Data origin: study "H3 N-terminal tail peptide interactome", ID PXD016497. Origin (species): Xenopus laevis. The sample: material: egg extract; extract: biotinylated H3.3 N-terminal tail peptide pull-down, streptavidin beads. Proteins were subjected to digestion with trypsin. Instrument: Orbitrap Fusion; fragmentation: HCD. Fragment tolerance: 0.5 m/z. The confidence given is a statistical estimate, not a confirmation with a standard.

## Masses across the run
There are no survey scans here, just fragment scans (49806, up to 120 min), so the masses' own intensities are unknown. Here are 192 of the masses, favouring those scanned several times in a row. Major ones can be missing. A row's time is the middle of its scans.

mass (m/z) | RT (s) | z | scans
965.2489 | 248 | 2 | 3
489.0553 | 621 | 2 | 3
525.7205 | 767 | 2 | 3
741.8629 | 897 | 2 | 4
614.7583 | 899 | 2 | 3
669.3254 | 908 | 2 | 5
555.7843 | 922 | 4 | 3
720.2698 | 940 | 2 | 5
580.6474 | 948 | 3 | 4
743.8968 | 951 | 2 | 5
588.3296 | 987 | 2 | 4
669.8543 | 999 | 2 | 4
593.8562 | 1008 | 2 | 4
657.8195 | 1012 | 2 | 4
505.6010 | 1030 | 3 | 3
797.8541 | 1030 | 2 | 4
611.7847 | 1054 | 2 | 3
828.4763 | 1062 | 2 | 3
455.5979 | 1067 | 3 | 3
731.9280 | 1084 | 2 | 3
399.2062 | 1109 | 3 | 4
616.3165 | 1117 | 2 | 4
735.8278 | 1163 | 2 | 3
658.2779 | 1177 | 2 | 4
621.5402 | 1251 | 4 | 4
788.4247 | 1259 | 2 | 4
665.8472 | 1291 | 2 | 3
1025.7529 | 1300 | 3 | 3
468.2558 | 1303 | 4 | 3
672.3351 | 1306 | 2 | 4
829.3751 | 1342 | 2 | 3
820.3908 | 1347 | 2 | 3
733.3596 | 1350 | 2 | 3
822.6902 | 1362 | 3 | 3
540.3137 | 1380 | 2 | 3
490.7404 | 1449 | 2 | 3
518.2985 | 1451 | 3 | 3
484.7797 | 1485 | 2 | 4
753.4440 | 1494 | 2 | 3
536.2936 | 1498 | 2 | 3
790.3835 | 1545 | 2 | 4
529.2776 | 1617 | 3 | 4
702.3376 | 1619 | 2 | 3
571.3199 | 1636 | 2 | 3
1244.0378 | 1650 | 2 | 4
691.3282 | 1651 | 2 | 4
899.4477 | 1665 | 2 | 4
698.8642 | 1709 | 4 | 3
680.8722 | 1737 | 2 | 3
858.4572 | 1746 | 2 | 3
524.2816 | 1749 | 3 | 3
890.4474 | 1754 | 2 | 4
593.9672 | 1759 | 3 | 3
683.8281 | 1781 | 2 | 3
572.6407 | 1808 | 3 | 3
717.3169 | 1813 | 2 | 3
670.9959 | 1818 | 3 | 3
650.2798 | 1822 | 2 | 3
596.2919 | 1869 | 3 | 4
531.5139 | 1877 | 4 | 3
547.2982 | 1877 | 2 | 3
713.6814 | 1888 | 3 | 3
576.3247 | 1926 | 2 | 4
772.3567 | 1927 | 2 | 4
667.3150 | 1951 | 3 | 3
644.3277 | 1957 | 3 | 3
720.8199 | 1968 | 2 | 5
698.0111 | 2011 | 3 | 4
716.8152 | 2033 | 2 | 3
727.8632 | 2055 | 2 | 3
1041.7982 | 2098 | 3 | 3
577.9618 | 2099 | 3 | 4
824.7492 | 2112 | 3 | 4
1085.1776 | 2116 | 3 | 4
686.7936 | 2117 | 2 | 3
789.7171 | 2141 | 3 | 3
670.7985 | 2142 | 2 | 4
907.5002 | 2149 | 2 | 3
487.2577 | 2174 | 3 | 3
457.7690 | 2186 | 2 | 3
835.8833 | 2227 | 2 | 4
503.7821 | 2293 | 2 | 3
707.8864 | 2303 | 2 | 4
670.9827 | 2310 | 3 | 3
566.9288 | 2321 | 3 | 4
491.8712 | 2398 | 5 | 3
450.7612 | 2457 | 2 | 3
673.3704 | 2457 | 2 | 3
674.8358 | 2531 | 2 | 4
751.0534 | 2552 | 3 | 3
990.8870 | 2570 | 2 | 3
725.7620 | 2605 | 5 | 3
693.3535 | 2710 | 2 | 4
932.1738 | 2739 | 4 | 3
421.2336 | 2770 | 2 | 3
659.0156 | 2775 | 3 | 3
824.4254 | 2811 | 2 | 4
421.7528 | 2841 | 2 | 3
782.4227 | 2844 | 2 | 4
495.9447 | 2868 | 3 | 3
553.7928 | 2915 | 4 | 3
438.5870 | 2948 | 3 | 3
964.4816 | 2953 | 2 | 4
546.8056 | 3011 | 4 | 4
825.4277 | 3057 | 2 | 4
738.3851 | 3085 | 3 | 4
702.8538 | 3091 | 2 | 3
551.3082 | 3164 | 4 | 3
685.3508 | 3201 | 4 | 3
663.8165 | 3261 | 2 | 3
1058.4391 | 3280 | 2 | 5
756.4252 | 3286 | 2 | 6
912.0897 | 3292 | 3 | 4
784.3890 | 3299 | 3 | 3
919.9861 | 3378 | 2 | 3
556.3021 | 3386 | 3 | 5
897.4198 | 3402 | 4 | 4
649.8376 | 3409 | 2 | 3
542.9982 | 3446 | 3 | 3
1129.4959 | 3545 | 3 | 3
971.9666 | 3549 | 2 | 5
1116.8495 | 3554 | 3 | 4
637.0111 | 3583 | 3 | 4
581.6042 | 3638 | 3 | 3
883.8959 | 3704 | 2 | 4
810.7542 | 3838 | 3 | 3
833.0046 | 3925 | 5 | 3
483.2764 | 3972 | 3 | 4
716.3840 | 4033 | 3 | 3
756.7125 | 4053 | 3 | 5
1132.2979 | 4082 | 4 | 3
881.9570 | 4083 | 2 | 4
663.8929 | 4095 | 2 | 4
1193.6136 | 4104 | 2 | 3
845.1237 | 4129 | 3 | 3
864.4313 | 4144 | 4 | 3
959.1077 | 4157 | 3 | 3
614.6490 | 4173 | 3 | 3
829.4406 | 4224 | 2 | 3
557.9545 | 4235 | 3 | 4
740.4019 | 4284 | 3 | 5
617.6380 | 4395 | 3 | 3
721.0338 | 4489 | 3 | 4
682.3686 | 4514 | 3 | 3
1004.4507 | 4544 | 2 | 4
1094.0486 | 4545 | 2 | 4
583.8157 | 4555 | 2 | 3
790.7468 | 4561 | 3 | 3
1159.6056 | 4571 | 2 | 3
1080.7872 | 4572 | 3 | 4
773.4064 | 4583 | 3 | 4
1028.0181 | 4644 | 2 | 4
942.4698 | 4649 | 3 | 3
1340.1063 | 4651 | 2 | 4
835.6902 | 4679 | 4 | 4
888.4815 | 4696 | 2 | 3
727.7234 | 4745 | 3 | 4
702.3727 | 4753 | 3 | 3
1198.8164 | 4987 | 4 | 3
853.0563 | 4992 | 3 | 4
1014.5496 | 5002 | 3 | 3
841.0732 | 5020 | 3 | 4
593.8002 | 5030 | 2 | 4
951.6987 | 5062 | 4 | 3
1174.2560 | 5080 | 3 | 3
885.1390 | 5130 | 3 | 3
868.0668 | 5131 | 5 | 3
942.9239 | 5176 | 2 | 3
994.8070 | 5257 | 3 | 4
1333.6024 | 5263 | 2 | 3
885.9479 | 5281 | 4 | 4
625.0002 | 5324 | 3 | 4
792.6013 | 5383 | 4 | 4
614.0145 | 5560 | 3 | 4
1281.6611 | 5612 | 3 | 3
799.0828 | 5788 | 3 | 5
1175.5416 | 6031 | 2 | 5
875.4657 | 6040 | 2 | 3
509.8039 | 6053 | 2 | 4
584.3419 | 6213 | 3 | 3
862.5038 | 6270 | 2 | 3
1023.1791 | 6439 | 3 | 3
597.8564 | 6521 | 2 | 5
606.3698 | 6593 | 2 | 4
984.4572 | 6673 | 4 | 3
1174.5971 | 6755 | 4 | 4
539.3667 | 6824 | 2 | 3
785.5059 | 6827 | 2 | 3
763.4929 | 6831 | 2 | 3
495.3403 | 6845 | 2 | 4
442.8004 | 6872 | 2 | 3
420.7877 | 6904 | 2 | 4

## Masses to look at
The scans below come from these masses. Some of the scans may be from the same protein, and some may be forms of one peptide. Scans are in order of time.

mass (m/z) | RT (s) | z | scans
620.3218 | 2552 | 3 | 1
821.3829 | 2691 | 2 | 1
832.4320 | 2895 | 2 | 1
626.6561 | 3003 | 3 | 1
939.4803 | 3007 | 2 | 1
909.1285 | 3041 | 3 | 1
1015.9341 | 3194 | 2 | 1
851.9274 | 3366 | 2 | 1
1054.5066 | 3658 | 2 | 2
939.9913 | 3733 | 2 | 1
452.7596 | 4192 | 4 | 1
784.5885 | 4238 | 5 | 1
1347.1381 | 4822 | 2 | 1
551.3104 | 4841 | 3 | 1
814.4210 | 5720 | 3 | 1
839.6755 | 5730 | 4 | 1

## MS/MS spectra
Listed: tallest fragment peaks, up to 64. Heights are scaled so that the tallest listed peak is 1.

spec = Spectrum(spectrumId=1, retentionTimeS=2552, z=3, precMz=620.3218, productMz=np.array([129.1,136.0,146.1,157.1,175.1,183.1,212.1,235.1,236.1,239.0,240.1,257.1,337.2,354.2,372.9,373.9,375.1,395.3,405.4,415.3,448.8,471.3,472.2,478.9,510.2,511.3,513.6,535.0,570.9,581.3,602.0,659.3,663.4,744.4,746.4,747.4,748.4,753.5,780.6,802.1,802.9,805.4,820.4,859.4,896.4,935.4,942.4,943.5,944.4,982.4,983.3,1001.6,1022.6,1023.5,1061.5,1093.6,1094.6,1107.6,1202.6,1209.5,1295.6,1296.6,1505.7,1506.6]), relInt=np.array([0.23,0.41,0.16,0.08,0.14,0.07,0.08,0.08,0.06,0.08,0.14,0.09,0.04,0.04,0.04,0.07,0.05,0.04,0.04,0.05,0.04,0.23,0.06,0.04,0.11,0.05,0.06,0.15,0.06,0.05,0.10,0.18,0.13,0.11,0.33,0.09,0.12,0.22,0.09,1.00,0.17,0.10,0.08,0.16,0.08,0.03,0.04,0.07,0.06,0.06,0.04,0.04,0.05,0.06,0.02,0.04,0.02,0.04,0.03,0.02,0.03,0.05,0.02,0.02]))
Matched peaks: b2^2 = 129.1, imm. Y = 136.0, y1-H2O = 157.1, y1 = 175.1, b2-H2O = 239.0, b2-NH3 = 240.1, b2 = 257.1, b3-NH3 = 337.2, b3 = 354.2, y4 = 471.3, y4 M+1 = 472.2, y15^3 = 535.0, y6 = 659.3, y14-H2O^2 = 744.4, y7 = 746.4, y7 M+1 = 747.4, y14^2 = 753.5, y15^2 = 802.1, y8 = 859.4, b9-H2O = 982.4, b9-H2O M+1 = 983.3, y9 = 1022.6, y10 = 1093.6, y10 M+1 = 1094.6, y12 = 1295.6, y14 = 1505.7, y14 M+1 = 1506.6
Sequence: QQPPLSDAYLSGMPAKR (confidence 0.99)

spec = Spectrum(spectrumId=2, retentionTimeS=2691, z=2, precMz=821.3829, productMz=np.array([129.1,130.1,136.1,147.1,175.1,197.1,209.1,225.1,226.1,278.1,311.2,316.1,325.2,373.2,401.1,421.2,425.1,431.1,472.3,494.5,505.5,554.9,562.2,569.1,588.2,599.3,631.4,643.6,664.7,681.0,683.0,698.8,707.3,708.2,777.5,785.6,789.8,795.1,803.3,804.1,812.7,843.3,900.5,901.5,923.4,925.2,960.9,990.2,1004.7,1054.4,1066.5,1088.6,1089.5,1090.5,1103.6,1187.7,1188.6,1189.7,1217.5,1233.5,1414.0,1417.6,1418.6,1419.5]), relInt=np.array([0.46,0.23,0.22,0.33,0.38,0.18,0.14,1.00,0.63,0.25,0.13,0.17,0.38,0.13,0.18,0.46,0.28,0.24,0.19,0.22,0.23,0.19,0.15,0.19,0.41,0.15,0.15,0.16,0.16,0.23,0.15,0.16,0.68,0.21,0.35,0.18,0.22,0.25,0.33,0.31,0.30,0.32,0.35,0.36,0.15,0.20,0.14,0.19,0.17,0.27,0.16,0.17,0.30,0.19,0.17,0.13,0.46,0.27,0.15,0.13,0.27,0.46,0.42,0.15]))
Matched peaks: y1-H2O = 129.1, imm. Y = 136.1, y1 = 147.1, a2 = 197.1, b2 = 225.1, y2 = 278.1, y3 = 425.1, y4 = 588.2, y11^2 = 681.0, b12^2 = 683.0, precursor-H2O^2 = 812.7, b9-H2O = 923.4, b10 = 1054.4, y9 = 1103.6, b11 = 1217.5, y12 = 1417.6, y12 M+1 = 1418.6
Sequence: SHGQELDSSIYFMK (confidence 0.99)

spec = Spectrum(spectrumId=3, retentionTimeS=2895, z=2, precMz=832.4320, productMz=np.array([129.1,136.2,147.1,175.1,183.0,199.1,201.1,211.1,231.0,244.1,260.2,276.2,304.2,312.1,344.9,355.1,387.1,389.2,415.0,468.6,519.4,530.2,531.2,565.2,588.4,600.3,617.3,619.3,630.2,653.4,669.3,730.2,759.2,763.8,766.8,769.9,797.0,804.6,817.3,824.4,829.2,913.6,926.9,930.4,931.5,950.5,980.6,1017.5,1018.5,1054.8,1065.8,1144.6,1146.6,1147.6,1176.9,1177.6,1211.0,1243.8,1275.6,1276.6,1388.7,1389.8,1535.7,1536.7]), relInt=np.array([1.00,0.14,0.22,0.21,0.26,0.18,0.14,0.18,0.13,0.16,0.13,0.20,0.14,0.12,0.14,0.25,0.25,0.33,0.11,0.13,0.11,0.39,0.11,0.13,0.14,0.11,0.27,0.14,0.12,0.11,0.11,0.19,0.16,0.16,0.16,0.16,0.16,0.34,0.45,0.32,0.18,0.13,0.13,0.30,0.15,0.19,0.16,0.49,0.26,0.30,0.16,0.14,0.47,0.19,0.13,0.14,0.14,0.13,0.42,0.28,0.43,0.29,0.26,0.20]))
Matched peaks: y1 = 175.1, b2 = 276.2, y2 = 304.2, b3 = 389.2, y4 = 530.2, y4 M+1 = 531.2, y5-NH3 = 600.3, y5 = 617.3, a5 = 619.3, b5-NH3 = 630.2, y6 = 730.2, y7 = 817.3, precursor-NH3^2 = 824.4, y8 = 930.4, y8 M+1 = 931.5, y9 = 1017.5, y9 M+1 = 1018.5, y10 = 1146.6, y10 M+1 = 1147.6, y11 = 1275.6, y11 M+1 = 1276.6, y12 = 1388.7, y12 M+1 = 1389.8, y13 = 1535.7, y13 M+1 = 1536.7
Sequence: KFLEESLSLSPEER (confidence 0.99)

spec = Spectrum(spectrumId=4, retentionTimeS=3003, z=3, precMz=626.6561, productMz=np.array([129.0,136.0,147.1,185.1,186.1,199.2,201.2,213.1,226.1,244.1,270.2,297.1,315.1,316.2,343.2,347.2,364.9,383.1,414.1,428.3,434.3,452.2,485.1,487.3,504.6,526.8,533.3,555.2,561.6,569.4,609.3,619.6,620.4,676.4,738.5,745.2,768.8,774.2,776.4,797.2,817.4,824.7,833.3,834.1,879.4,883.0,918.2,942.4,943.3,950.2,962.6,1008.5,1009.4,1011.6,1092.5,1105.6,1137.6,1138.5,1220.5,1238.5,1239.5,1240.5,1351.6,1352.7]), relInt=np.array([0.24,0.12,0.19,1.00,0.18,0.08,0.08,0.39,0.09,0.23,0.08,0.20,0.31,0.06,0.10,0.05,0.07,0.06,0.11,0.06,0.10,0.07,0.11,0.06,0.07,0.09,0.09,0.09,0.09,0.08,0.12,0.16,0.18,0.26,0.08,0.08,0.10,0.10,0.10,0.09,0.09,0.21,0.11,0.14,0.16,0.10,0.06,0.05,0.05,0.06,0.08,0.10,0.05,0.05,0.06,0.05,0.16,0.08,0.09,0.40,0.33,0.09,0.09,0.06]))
Matched peaks: y1-H2O = 129.0, y1 = 147.1, a2 = 185.1, b2 = 213.1, y3 = 347.2, a4 = 428.3, y4 = 434.3, y9^2 = 504.6, y5 = 533.3, y10^2 = 569.4, b11^2 = 609.3, y11^2 = 619.6, y12^2 = 676.4, y14^2 = 768.8, y7 = 776.4, y15^2 = 833.3, y8 = 879.4, y16^2 = 883.0, y9 = 1008.5, y9 M+1 = 1009.4, y10 = 1137.6, y10 M+1 = 1138.5, y11 = 1238.5, y11 M+1 = 1239.5, y12 = 1351.6, y12 M+1 = 1352.7
Sequence: IVENAITEECDKVSSIK (confidence 0.99)

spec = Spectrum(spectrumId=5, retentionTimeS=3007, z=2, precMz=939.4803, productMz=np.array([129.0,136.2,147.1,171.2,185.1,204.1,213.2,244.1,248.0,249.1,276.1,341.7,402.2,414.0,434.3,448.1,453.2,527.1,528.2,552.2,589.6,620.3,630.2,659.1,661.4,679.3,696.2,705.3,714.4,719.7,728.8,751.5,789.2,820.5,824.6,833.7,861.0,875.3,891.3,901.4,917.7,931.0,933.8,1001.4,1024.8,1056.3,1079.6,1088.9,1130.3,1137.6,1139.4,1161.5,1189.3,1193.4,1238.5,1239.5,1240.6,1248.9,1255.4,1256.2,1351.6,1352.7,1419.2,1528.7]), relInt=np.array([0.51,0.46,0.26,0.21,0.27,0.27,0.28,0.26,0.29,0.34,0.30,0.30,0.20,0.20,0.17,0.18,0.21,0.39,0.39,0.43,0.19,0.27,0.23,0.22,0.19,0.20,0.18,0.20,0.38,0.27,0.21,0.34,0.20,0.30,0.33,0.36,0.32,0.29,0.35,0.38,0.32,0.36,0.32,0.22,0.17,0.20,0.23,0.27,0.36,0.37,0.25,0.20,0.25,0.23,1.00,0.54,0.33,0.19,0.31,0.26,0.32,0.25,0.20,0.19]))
Same neutral mass as scan 4, in a different charge state and at about the same time. The peaks in common include that scan's b2, y1, y4, y10, y11, y12 and y15^2.
Matched peaks: y1-H2O = 129.0, y1 = 147.1, a2 = 185.1, b2 = 213.2, y4 = 434.3, b5 = 527.1, y6 = 661.4, y15^2 = 833.7, y10 = 1137.6, y11 = 1238.5, y11 M+1 = 1239.5, y12 = 1351.6, y12 M+1 = 1352.7
Sequence: IVENAITEECDKVSSIK (confidence 0.99)

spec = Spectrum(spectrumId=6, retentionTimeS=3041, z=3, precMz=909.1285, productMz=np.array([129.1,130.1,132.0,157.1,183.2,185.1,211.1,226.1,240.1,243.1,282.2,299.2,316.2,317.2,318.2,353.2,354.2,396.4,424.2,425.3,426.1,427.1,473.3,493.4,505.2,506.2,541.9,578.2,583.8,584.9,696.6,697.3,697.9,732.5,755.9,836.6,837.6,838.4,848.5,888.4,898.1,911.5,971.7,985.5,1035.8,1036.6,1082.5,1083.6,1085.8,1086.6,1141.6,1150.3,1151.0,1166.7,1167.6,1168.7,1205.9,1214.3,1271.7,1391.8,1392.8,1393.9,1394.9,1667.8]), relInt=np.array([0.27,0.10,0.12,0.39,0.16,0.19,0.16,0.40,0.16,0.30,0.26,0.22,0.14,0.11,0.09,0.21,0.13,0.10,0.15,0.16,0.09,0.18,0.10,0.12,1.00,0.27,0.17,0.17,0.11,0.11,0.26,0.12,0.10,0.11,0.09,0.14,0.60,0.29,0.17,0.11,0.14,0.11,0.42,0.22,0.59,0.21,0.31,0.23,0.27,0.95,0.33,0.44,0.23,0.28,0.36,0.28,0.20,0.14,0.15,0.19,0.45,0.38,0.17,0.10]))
Matched peaks: y1-H2O = 129.1, a2 = 157.1, b2 = 185.1, b3-NH3 = 282.2, b3 = 299.2, y7^2 = 396.4, b4 = 427.1, y9^2 = 493.4, y4 = 505.2, y4 M+1 = 506.2, y10^2 = 541.9, y15^2 = 848.5, y8 = 888.4, y16^2 = 898.1, y17^2 = 971.7, y9 = 985.5, y19^2 = 1035.8, y10 = 1082.5, y10 M+1 = 1083.6, y21^2 = 1150.3, y22^2 = 1214.3
Sequence: AINQQTGAFVEISRQPPPNGDPNFK (confidence 0.99)

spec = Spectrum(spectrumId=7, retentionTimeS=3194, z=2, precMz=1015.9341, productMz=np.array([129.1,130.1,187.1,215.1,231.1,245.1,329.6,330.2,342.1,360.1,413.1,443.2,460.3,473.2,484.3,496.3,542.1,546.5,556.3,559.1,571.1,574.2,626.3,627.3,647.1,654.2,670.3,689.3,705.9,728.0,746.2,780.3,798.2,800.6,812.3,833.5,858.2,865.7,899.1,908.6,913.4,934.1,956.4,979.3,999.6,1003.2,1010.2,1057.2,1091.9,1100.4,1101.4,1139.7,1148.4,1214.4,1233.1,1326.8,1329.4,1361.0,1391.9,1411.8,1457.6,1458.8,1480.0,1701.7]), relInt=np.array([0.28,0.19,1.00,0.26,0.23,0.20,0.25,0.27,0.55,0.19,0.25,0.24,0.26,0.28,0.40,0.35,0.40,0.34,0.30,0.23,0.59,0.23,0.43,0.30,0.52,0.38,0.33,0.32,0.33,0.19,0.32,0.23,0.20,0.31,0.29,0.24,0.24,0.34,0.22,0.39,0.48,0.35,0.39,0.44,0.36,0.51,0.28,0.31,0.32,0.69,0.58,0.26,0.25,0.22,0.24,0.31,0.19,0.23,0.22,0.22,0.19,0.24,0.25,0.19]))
Matched peaks: a2 = 187.1, b2 = 215.1, b3 = 330.2, y3 = 342.1, y4 = 413.1, y5 = 484.3, b5-H2O = 556.3, y6 = 571.1, b5 = 574.2, y7 = 670.3, b6 = 689.3, y8-H2O = 780.3, y8 = 798.2, b8-H2O = 913.4, y11 = 1100.4, y11 M+1 = 1101.4, y14 = 1457.6, y16 = 1701.7
Sequence: TLDDEDELGNMQVSAAHEG (confidence 0.99)

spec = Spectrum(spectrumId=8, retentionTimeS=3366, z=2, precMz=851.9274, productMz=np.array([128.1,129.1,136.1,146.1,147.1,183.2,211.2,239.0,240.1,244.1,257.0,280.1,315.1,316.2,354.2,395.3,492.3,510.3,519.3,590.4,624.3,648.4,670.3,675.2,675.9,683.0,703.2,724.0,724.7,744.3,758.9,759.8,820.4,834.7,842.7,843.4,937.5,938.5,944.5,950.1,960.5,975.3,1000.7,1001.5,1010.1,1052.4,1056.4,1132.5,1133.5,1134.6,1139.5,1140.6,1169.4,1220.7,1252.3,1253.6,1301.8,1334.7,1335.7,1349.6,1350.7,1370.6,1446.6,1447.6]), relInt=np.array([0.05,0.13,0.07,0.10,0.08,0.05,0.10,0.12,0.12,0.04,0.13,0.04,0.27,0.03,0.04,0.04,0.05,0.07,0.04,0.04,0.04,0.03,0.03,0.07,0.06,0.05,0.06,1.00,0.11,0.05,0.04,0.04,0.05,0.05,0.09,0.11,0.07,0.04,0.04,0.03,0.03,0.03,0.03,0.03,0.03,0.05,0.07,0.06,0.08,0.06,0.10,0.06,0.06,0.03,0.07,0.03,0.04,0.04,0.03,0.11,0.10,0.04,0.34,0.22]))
Compared with scan 1, this peptide measures about 156.10 Da lighter. The peaks in common include scan 1's b2 and b3. Shifted by that mass: that scan's y4 to 315.1 (y3 here), y7 to 590.4 (y6 here), y8 to 703.2 (y7 here), y10 to 937.5 (y9 here), y12 to 1139.5 (y11 here).
Matched peaks: y1-H2O = 129.1, imm. Y = 136.1, b2-H2O = 239.0, b2 = 257.0, y3 = 315.1, b3 = 354.2, y6 = 590.4, y7 = 703.2, y14^2 = 724.0, b8-NH3 = 820.4, precursor-H2O^2 = 842.7, y9 = 937.5, y9 M+1 = 938.5, y10 = 1052.4, y11 = 1139.5, y11 M+1 = 1140.6, y13 = 1349.6, y13 M+1 = 1350.7, b13-H2O = 1370.6, y14 = 1446.6, y14 M+1 = 1447.6
Sequence: QQPPLSDAYLSGMPAK (confidence 0.99)

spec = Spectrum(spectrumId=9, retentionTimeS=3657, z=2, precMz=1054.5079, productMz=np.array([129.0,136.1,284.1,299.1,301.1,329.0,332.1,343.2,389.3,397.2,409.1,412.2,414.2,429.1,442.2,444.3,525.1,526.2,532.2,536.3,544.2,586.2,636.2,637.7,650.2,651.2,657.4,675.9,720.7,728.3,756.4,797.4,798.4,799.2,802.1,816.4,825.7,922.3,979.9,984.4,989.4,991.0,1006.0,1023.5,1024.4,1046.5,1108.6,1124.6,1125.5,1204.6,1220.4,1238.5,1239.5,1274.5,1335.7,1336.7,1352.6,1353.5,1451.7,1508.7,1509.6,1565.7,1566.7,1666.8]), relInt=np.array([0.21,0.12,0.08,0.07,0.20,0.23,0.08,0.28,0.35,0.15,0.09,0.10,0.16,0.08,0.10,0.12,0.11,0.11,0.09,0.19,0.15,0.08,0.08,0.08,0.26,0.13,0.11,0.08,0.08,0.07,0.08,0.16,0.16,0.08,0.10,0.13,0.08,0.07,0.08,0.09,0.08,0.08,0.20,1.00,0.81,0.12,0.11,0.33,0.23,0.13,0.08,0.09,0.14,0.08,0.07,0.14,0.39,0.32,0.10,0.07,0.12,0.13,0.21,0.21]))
Matched peaks: y1-H2O = 129.0, y3 = 332.1, b4 = 343.2, y4 = 389.3, a5 = 414.2, b5 = 442.2, b6-H2O = 525.1, y5 = 536.3, b8 = 657.4, a9 = 728.3, b9 = 756.4, y7 = 797.4, b11 = 984.4, y9 = 1023.5, y9 M+1 = 1024.4, precursor-NH3^2 = 1046.5, y10 = 1124.6, y10 M+1 = 1125.5, y11 = 1238.5, y12-NH3 = 1335.7, y12 = 1352.6, y12 M+1 = 1353.5, y13 = 1451.7, y14 = 1508.7, y15 = 1565.7, y16 = 1666.8
Sequence: IGGDVTGGVNNTPEFNFGGQK (confidence 0.99)

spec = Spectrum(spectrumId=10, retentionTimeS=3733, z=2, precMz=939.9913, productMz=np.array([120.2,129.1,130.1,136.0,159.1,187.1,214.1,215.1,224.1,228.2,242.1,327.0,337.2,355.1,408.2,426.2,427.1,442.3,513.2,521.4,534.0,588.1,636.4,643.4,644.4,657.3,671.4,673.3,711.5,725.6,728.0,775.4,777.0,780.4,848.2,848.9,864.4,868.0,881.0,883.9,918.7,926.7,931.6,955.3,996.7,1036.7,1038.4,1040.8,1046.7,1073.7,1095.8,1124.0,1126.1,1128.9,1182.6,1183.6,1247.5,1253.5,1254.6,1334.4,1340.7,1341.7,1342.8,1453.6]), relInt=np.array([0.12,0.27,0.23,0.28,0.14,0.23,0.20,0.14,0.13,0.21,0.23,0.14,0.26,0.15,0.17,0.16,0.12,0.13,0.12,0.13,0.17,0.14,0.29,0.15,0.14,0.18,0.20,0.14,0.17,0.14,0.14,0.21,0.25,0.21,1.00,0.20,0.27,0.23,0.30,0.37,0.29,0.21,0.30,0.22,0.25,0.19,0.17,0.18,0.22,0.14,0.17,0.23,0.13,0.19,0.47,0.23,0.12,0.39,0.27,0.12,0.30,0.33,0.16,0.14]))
Matched peaks: y1-H2O = 129.1, y2-H2O = 228.2, b5-H2O = 408.2, b5 = 426.2, y4 = 442.3, b6-H2O = 521.4, y6 = 636.4, y18^2 = 848.2, y19^2 = 883.9, y10 = 1038.4, y11 = 1095.8, y12 = 1182.6, y12 M+1 = 1183.6, y13 = 1253.5, y13 M+1 = 1254.6, y14 = 1340.7, y15 = 1453.6
Sequence: (+42.01)-AAPGSLSASGSAMLHGPVVK (confidence 0.99)

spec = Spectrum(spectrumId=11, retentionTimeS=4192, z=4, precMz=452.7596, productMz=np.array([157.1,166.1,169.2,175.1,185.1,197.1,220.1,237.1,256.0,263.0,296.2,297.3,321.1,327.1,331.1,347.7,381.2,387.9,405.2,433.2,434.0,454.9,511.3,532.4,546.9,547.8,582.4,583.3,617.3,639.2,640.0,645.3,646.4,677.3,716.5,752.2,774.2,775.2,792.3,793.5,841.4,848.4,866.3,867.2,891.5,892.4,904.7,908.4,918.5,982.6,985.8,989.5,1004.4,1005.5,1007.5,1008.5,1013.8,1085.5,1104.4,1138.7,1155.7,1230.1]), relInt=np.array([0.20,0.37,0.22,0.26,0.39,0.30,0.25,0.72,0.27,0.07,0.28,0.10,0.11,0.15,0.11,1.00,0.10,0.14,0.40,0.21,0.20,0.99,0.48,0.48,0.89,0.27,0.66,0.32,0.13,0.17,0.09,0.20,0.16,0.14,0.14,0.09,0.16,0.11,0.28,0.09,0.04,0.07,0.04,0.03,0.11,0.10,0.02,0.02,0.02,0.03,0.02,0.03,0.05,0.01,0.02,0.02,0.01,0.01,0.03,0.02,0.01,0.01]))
Matched peaks: y2^2 = 166.1, y1 = 175.1, b2 = 237.1, y2 = 331.1, y5^2 = 347.7, y6^2 = 405.2, b4 = 433.2, y7^2 = 454.9, y8^2 = 511.3, b5 = 532.4, y9^2 = 546.9, y10^2 = 582.4, y11^2 = 639.2, b6 = 645.3, y5-NH3 = 677.3, b7 = 716.5, y6-NH3 = 792.3, y6-NH3 M+1 = 793.5, y7-NH3 = 891.5, y7 = 908.4, y8-NH3 = 1004.4, y8-NH3 M+1 = 1005.5
Sequence: VHPVVLAAIVDSFERR (confidence 0.99)

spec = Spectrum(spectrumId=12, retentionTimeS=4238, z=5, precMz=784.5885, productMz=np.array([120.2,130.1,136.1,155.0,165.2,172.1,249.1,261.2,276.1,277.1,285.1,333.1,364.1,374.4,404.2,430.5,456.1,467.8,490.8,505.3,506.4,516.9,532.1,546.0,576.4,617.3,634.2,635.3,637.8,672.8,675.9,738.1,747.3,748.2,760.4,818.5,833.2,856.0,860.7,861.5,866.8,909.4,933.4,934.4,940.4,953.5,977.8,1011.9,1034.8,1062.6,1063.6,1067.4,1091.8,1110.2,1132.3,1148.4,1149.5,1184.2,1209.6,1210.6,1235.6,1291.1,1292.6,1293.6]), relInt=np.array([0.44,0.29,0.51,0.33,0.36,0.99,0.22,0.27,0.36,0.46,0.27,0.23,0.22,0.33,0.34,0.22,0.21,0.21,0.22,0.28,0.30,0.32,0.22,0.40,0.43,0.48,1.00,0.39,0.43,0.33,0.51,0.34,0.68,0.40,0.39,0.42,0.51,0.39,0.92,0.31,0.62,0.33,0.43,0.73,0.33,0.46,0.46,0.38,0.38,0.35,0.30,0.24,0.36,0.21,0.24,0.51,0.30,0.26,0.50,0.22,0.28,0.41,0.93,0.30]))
Matched peaks: imm. F = 120.2, y1-NH3 = 130.1, imm. Y = 136.1, b2 = 172.1, b3 = 285.1, y6^2 = 374.4, y4 = 505.3, y5 = 634.2, y5 M+1 = 635.3, y17^3 = 675.9, y6 = 747.3, y6 M+1 = 748.2, y7 = 818.5, y8 = 933.4, b18^2 = 1011.9, b27^3 = 1034.8, b19^2 or y9 = 1062.6, y19^2 = 1110.2, b21^2 = 1184.2, y10 = 1209.6, y10 M+1 = 1210.6
Sequence: GNLYELDGRKPFPVNHGQTNEETLFEDAIEVCRK (confidence 0.90)

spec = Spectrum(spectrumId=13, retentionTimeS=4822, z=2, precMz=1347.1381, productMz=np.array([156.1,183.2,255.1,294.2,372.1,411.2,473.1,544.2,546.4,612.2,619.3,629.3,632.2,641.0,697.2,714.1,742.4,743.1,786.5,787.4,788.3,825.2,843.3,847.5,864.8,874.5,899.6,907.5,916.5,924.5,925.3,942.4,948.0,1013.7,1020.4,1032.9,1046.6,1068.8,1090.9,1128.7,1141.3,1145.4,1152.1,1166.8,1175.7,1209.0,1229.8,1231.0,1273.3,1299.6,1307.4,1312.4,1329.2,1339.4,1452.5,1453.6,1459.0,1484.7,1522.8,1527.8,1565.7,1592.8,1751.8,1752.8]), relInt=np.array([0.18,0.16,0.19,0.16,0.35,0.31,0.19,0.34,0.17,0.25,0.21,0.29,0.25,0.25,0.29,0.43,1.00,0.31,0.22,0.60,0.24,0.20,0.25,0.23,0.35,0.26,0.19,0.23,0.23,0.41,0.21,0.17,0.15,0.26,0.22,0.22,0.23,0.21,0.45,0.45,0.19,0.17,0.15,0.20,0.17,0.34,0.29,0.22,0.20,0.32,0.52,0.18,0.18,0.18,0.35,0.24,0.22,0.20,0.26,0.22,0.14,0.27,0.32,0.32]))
Matched peaks: b3 = 372.1, a4 = 473.1, b5-NH3 = 612.2, y5 = 619.3, b5 = 629.3, b6 = 742.4, y7 = 787.4, y7 M+1 = 788.3, b7-H2O = 825.2, b7 = 843.3, y8 = 916.5, b8-H2O = 924.5, b8-H2O M+1 = 925.3, b8 = 942.4, b9 = 1013.7, y19^2 = 1032.9, y9-NH3 = 1046.6, b10 = 1128.7, y13 = 1452.5, y13 M+1 = 1453.6, b14 = 1527.8, y14 = 1565.7, y16 = 1751.8, y16 M+1 = 1752.8
Sequence: AYHEQLTVADITNACFEPANQMVK (confidence 0.99)

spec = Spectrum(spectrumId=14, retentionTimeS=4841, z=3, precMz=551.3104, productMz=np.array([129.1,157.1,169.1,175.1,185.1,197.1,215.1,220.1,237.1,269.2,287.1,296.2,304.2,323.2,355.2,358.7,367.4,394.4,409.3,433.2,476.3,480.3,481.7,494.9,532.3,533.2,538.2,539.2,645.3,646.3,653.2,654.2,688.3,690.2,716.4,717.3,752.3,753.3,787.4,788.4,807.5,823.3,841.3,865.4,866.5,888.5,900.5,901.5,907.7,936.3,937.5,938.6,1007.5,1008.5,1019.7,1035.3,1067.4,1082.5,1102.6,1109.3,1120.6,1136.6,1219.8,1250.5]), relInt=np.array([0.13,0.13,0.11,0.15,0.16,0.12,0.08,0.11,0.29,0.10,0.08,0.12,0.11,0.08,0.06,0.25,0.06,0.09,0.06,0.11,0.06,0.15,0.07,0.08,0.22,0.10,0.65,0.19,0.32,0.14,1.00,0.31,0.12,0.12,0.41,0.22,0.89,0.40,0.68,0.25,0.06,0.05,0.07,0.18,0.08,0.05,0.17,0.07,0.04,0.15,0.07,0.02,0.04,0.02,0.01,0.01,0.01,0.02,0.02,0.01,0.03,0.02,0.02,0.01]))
Compared with scan 11, the neutral mass is about 156.10 Da lighter. Shared peaks include scan 11's b2, b5, b6, b7 and y1. Shifted by that mass: scan 11's y7 to 752.3 (y6 here).
Matched peaks: y1-H2O = 157.1, y1 = 175.1, b2 = 237.1, y2-NH3 = 287.1, y2 = 304.2, b6^2 = 323.2, b7^2 = 358.7, b8^2 = 394.4, b4 or y7^2 = 433.2, b5 = 532.3, b5 M+1 = 533.2, y4 = 538.2, y4 M+1 = 539.2, b6 = 645.3, b6 M+1 = 646.3, y5 = 653.2, y5 M+1 = 654.2, b7 = 716.4, b7 M+1 = 717.3, y6 = 752.3, y6 M+1 = 753.3, b8 = 787.4, b8 M+1 = 788.4, y7 = 865.4, y7 M+1 = 866.5, b9 = 900.5, b9 M+1 = 901.5, y8 = 936.3, y8 M+1 = 937.5, y9 = 1007.5, y9 M+1 = 1008.5, y10 = 1120.6
Sequence: VHPVVLAAIVDSFER (confidence 0.99)

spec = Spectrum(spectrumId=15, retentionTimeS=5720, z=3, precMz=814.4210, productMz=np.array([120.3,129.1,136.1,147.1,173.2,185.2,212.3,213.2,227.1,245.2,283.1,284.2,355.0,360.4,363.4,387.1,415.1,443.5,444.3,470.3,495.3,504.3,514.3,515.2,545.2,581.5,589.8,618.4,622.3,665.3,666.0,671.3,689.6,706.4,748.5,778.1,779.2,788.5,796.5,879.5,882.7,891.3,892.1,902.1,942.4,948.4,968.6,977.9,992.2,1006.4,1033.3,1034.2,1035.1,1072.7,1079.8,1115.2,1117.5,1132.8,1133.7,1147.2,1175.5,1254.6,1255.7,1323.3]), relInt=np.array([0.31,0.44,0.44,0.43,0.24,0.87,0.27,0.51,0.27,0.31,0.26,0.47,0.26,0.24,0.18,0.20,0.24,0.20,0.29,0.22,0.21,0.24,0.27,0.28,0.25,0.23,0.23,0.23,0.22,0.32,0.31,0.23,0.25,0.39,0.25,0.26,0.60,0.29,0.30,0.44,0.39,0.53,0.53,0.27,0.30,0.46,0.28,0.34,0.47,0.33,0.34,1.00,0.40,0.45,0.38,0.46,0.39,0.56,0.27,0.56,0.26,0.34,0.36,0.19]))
Matched peaks: imm. Y = 136.1, a2 = 185.2, b2 = 213.2, b3 = 284.2, b5-H2O = 470.3, y4-H2O = 504.3, y18^3 = 671.3, y6 = 706.4, y15^2 = 891.3, y16^2 = 942.4, y17-H2O^2 = 968.6, y17^2 = 977.9, y18^2 = 1006.4, b19^2 = 1034.2, y19^2 = 1079.8, y20^2 = 1115.2, y9 = 1117.5, y10 = 1254.6
Sequence: VLAFGATPESTLHTYFPSFLSR (confidence 0.99)

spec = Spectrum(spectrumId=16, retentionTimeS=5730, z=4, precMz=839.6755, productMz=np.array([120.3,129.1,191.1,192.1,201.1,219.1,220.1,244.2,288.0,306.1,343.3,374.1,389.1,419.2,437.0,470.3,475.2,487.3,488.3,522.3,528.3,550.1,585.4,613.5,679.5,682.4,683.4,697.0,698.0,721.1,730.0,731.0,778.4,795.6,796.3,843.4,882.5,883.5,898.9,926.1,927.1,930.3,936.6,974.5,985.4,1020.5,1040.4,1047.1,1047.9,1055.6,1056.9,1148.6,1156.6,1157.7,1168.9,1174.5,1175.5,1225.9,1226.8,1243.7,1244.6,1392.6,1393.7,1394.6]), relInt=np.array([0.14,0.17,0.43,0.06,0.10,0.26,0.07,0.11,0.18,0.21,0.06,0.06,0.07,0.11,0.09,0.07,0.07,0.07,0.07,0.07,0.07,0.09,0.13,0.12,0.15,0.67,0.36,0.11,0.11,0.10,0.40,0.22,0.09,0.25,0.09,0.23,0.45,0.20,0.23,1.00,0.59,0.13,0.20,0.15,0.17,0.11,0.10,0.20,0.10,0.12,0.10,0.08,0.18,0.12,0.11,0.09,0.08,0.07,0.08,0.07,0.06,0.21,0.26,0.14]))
Matched peaks: a2 = 191.1, b2-H2O = 201.1, b2 = 219.1, b3-H2O or y2 = 288.0, b3 = 306.1, y3 = 389.1, b4-H2O = 419.2, b4 = 437.0, y4-H2O = 470.3, y4 = 488.3, a5 = 522.3, y10^2 = 528.3, b5 = 550.1, y5 = 585.4, y13^2 = 679.5, y6 = 682.4, y6 M+1 = 683.4, b12^2 = 697.0, y14^2 = 730.0, b7 = 778.4, y15^2 = 795.6, y17^2 = 882.5, y18^2 = 926.1, y20^2 = 1040.4, y10 = 1055.6, b10 = 1148.6, y11 = 1156.6, y11 M+1 = 1157.7, y22^2 = 1168.9, y23^2 = 1225.9, y12-NH3 = 1226.8, y12 = 1243.7, y12 M+1 = 1244.6, b12 = 1392.6
Sequence: AFSMIIDKLEEDISSSMTNSTASSKPPVTLR (confidence 0.99)

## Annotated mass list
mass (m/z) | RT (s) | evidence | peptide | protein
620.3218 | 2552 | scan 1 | QQPPLSDAYLSGMPAKR | Bag6-a (or a close relative)
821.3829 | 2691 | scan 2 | SHGQELDSSIYFMK | uchl3.L
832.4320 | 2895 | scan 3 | KFLEESLSLSPEER | uchl3.L
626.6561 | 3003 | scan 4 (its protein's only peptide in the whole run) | IVENAITEECDKVSSIK | dhrs7.L (rests on one peptide)
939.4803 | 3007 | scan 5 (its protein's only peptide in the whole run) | IVENAITEECDKVSSIK | dhrs7.L (rests on one peptide)
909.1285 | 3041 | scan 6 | AINQQTGAFVEISRQPPPNGDPNFK | khsrp.S
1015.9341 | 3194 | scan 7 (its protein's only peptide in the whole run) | TLDDEDELGNMQVSAAHEG | styx-a (or a close relative) (rests on one peptide)
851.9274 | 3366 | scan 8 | QQPPLSDAYLSGMPAK | Bag6-a (or a close relative)
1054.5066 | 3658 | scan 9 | IGGDVTGGVNNTPEFNFGGQK | khsrp.S
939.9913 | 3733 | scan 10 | (+42.01)-AAPGSLSASGSAMLHGPVVK | EIF3F
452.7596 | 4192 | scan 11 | VHPVVLAAIVDSFERR | EIF3F
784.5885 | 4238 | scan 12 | GNLYELDGRKPFPVNHGQTNEETLFEDAIEVCRK | uchl3.L
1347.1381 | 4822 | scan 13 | AYHEQLTVADITNACFEPANQMVK | tuba
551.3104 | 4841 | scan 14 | VHPVVLAAIVDSFER | EIF3F
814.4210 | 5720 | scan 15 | VLAFGATPESTLHTYFPSFLSR | tmem214-a
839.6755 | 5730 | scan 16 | AFSMIIDKLEEDISSSMTNSTASSKPPVTLR | pcbp3.L

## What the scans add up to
- Scans 1 and 8: 2 peptides of Large proline-rich protein bag6-A (Bag6-a, Q9YHD3). These scans cover residues 1037-1053 of its 1135 residues. Each could also come from a close relative.
- Scans 2, 3 and 12: 3 peptides of Ubiquitin carboxyl-terminal hydrolase (uchl3.L, Q5XHE2). These scans cover residues 75-88, 121-134 and 178-211 of its 230 residues.
- Scans 6 and 9: 2 peptides of KH-type splicing regulatory protein S homeolog isoform X1 (khsrp.S, A0A8J0U2Y3). These scans cover residues 30-50 and 402-426 of its 673 residues.
- Scans 10, 11 and 14: 3 peptides of Eukaryotic translation initiation factor 3 subunit F (EIF3F, A0A248RGK4). These scans cover residues 2-37 of its 308 residues.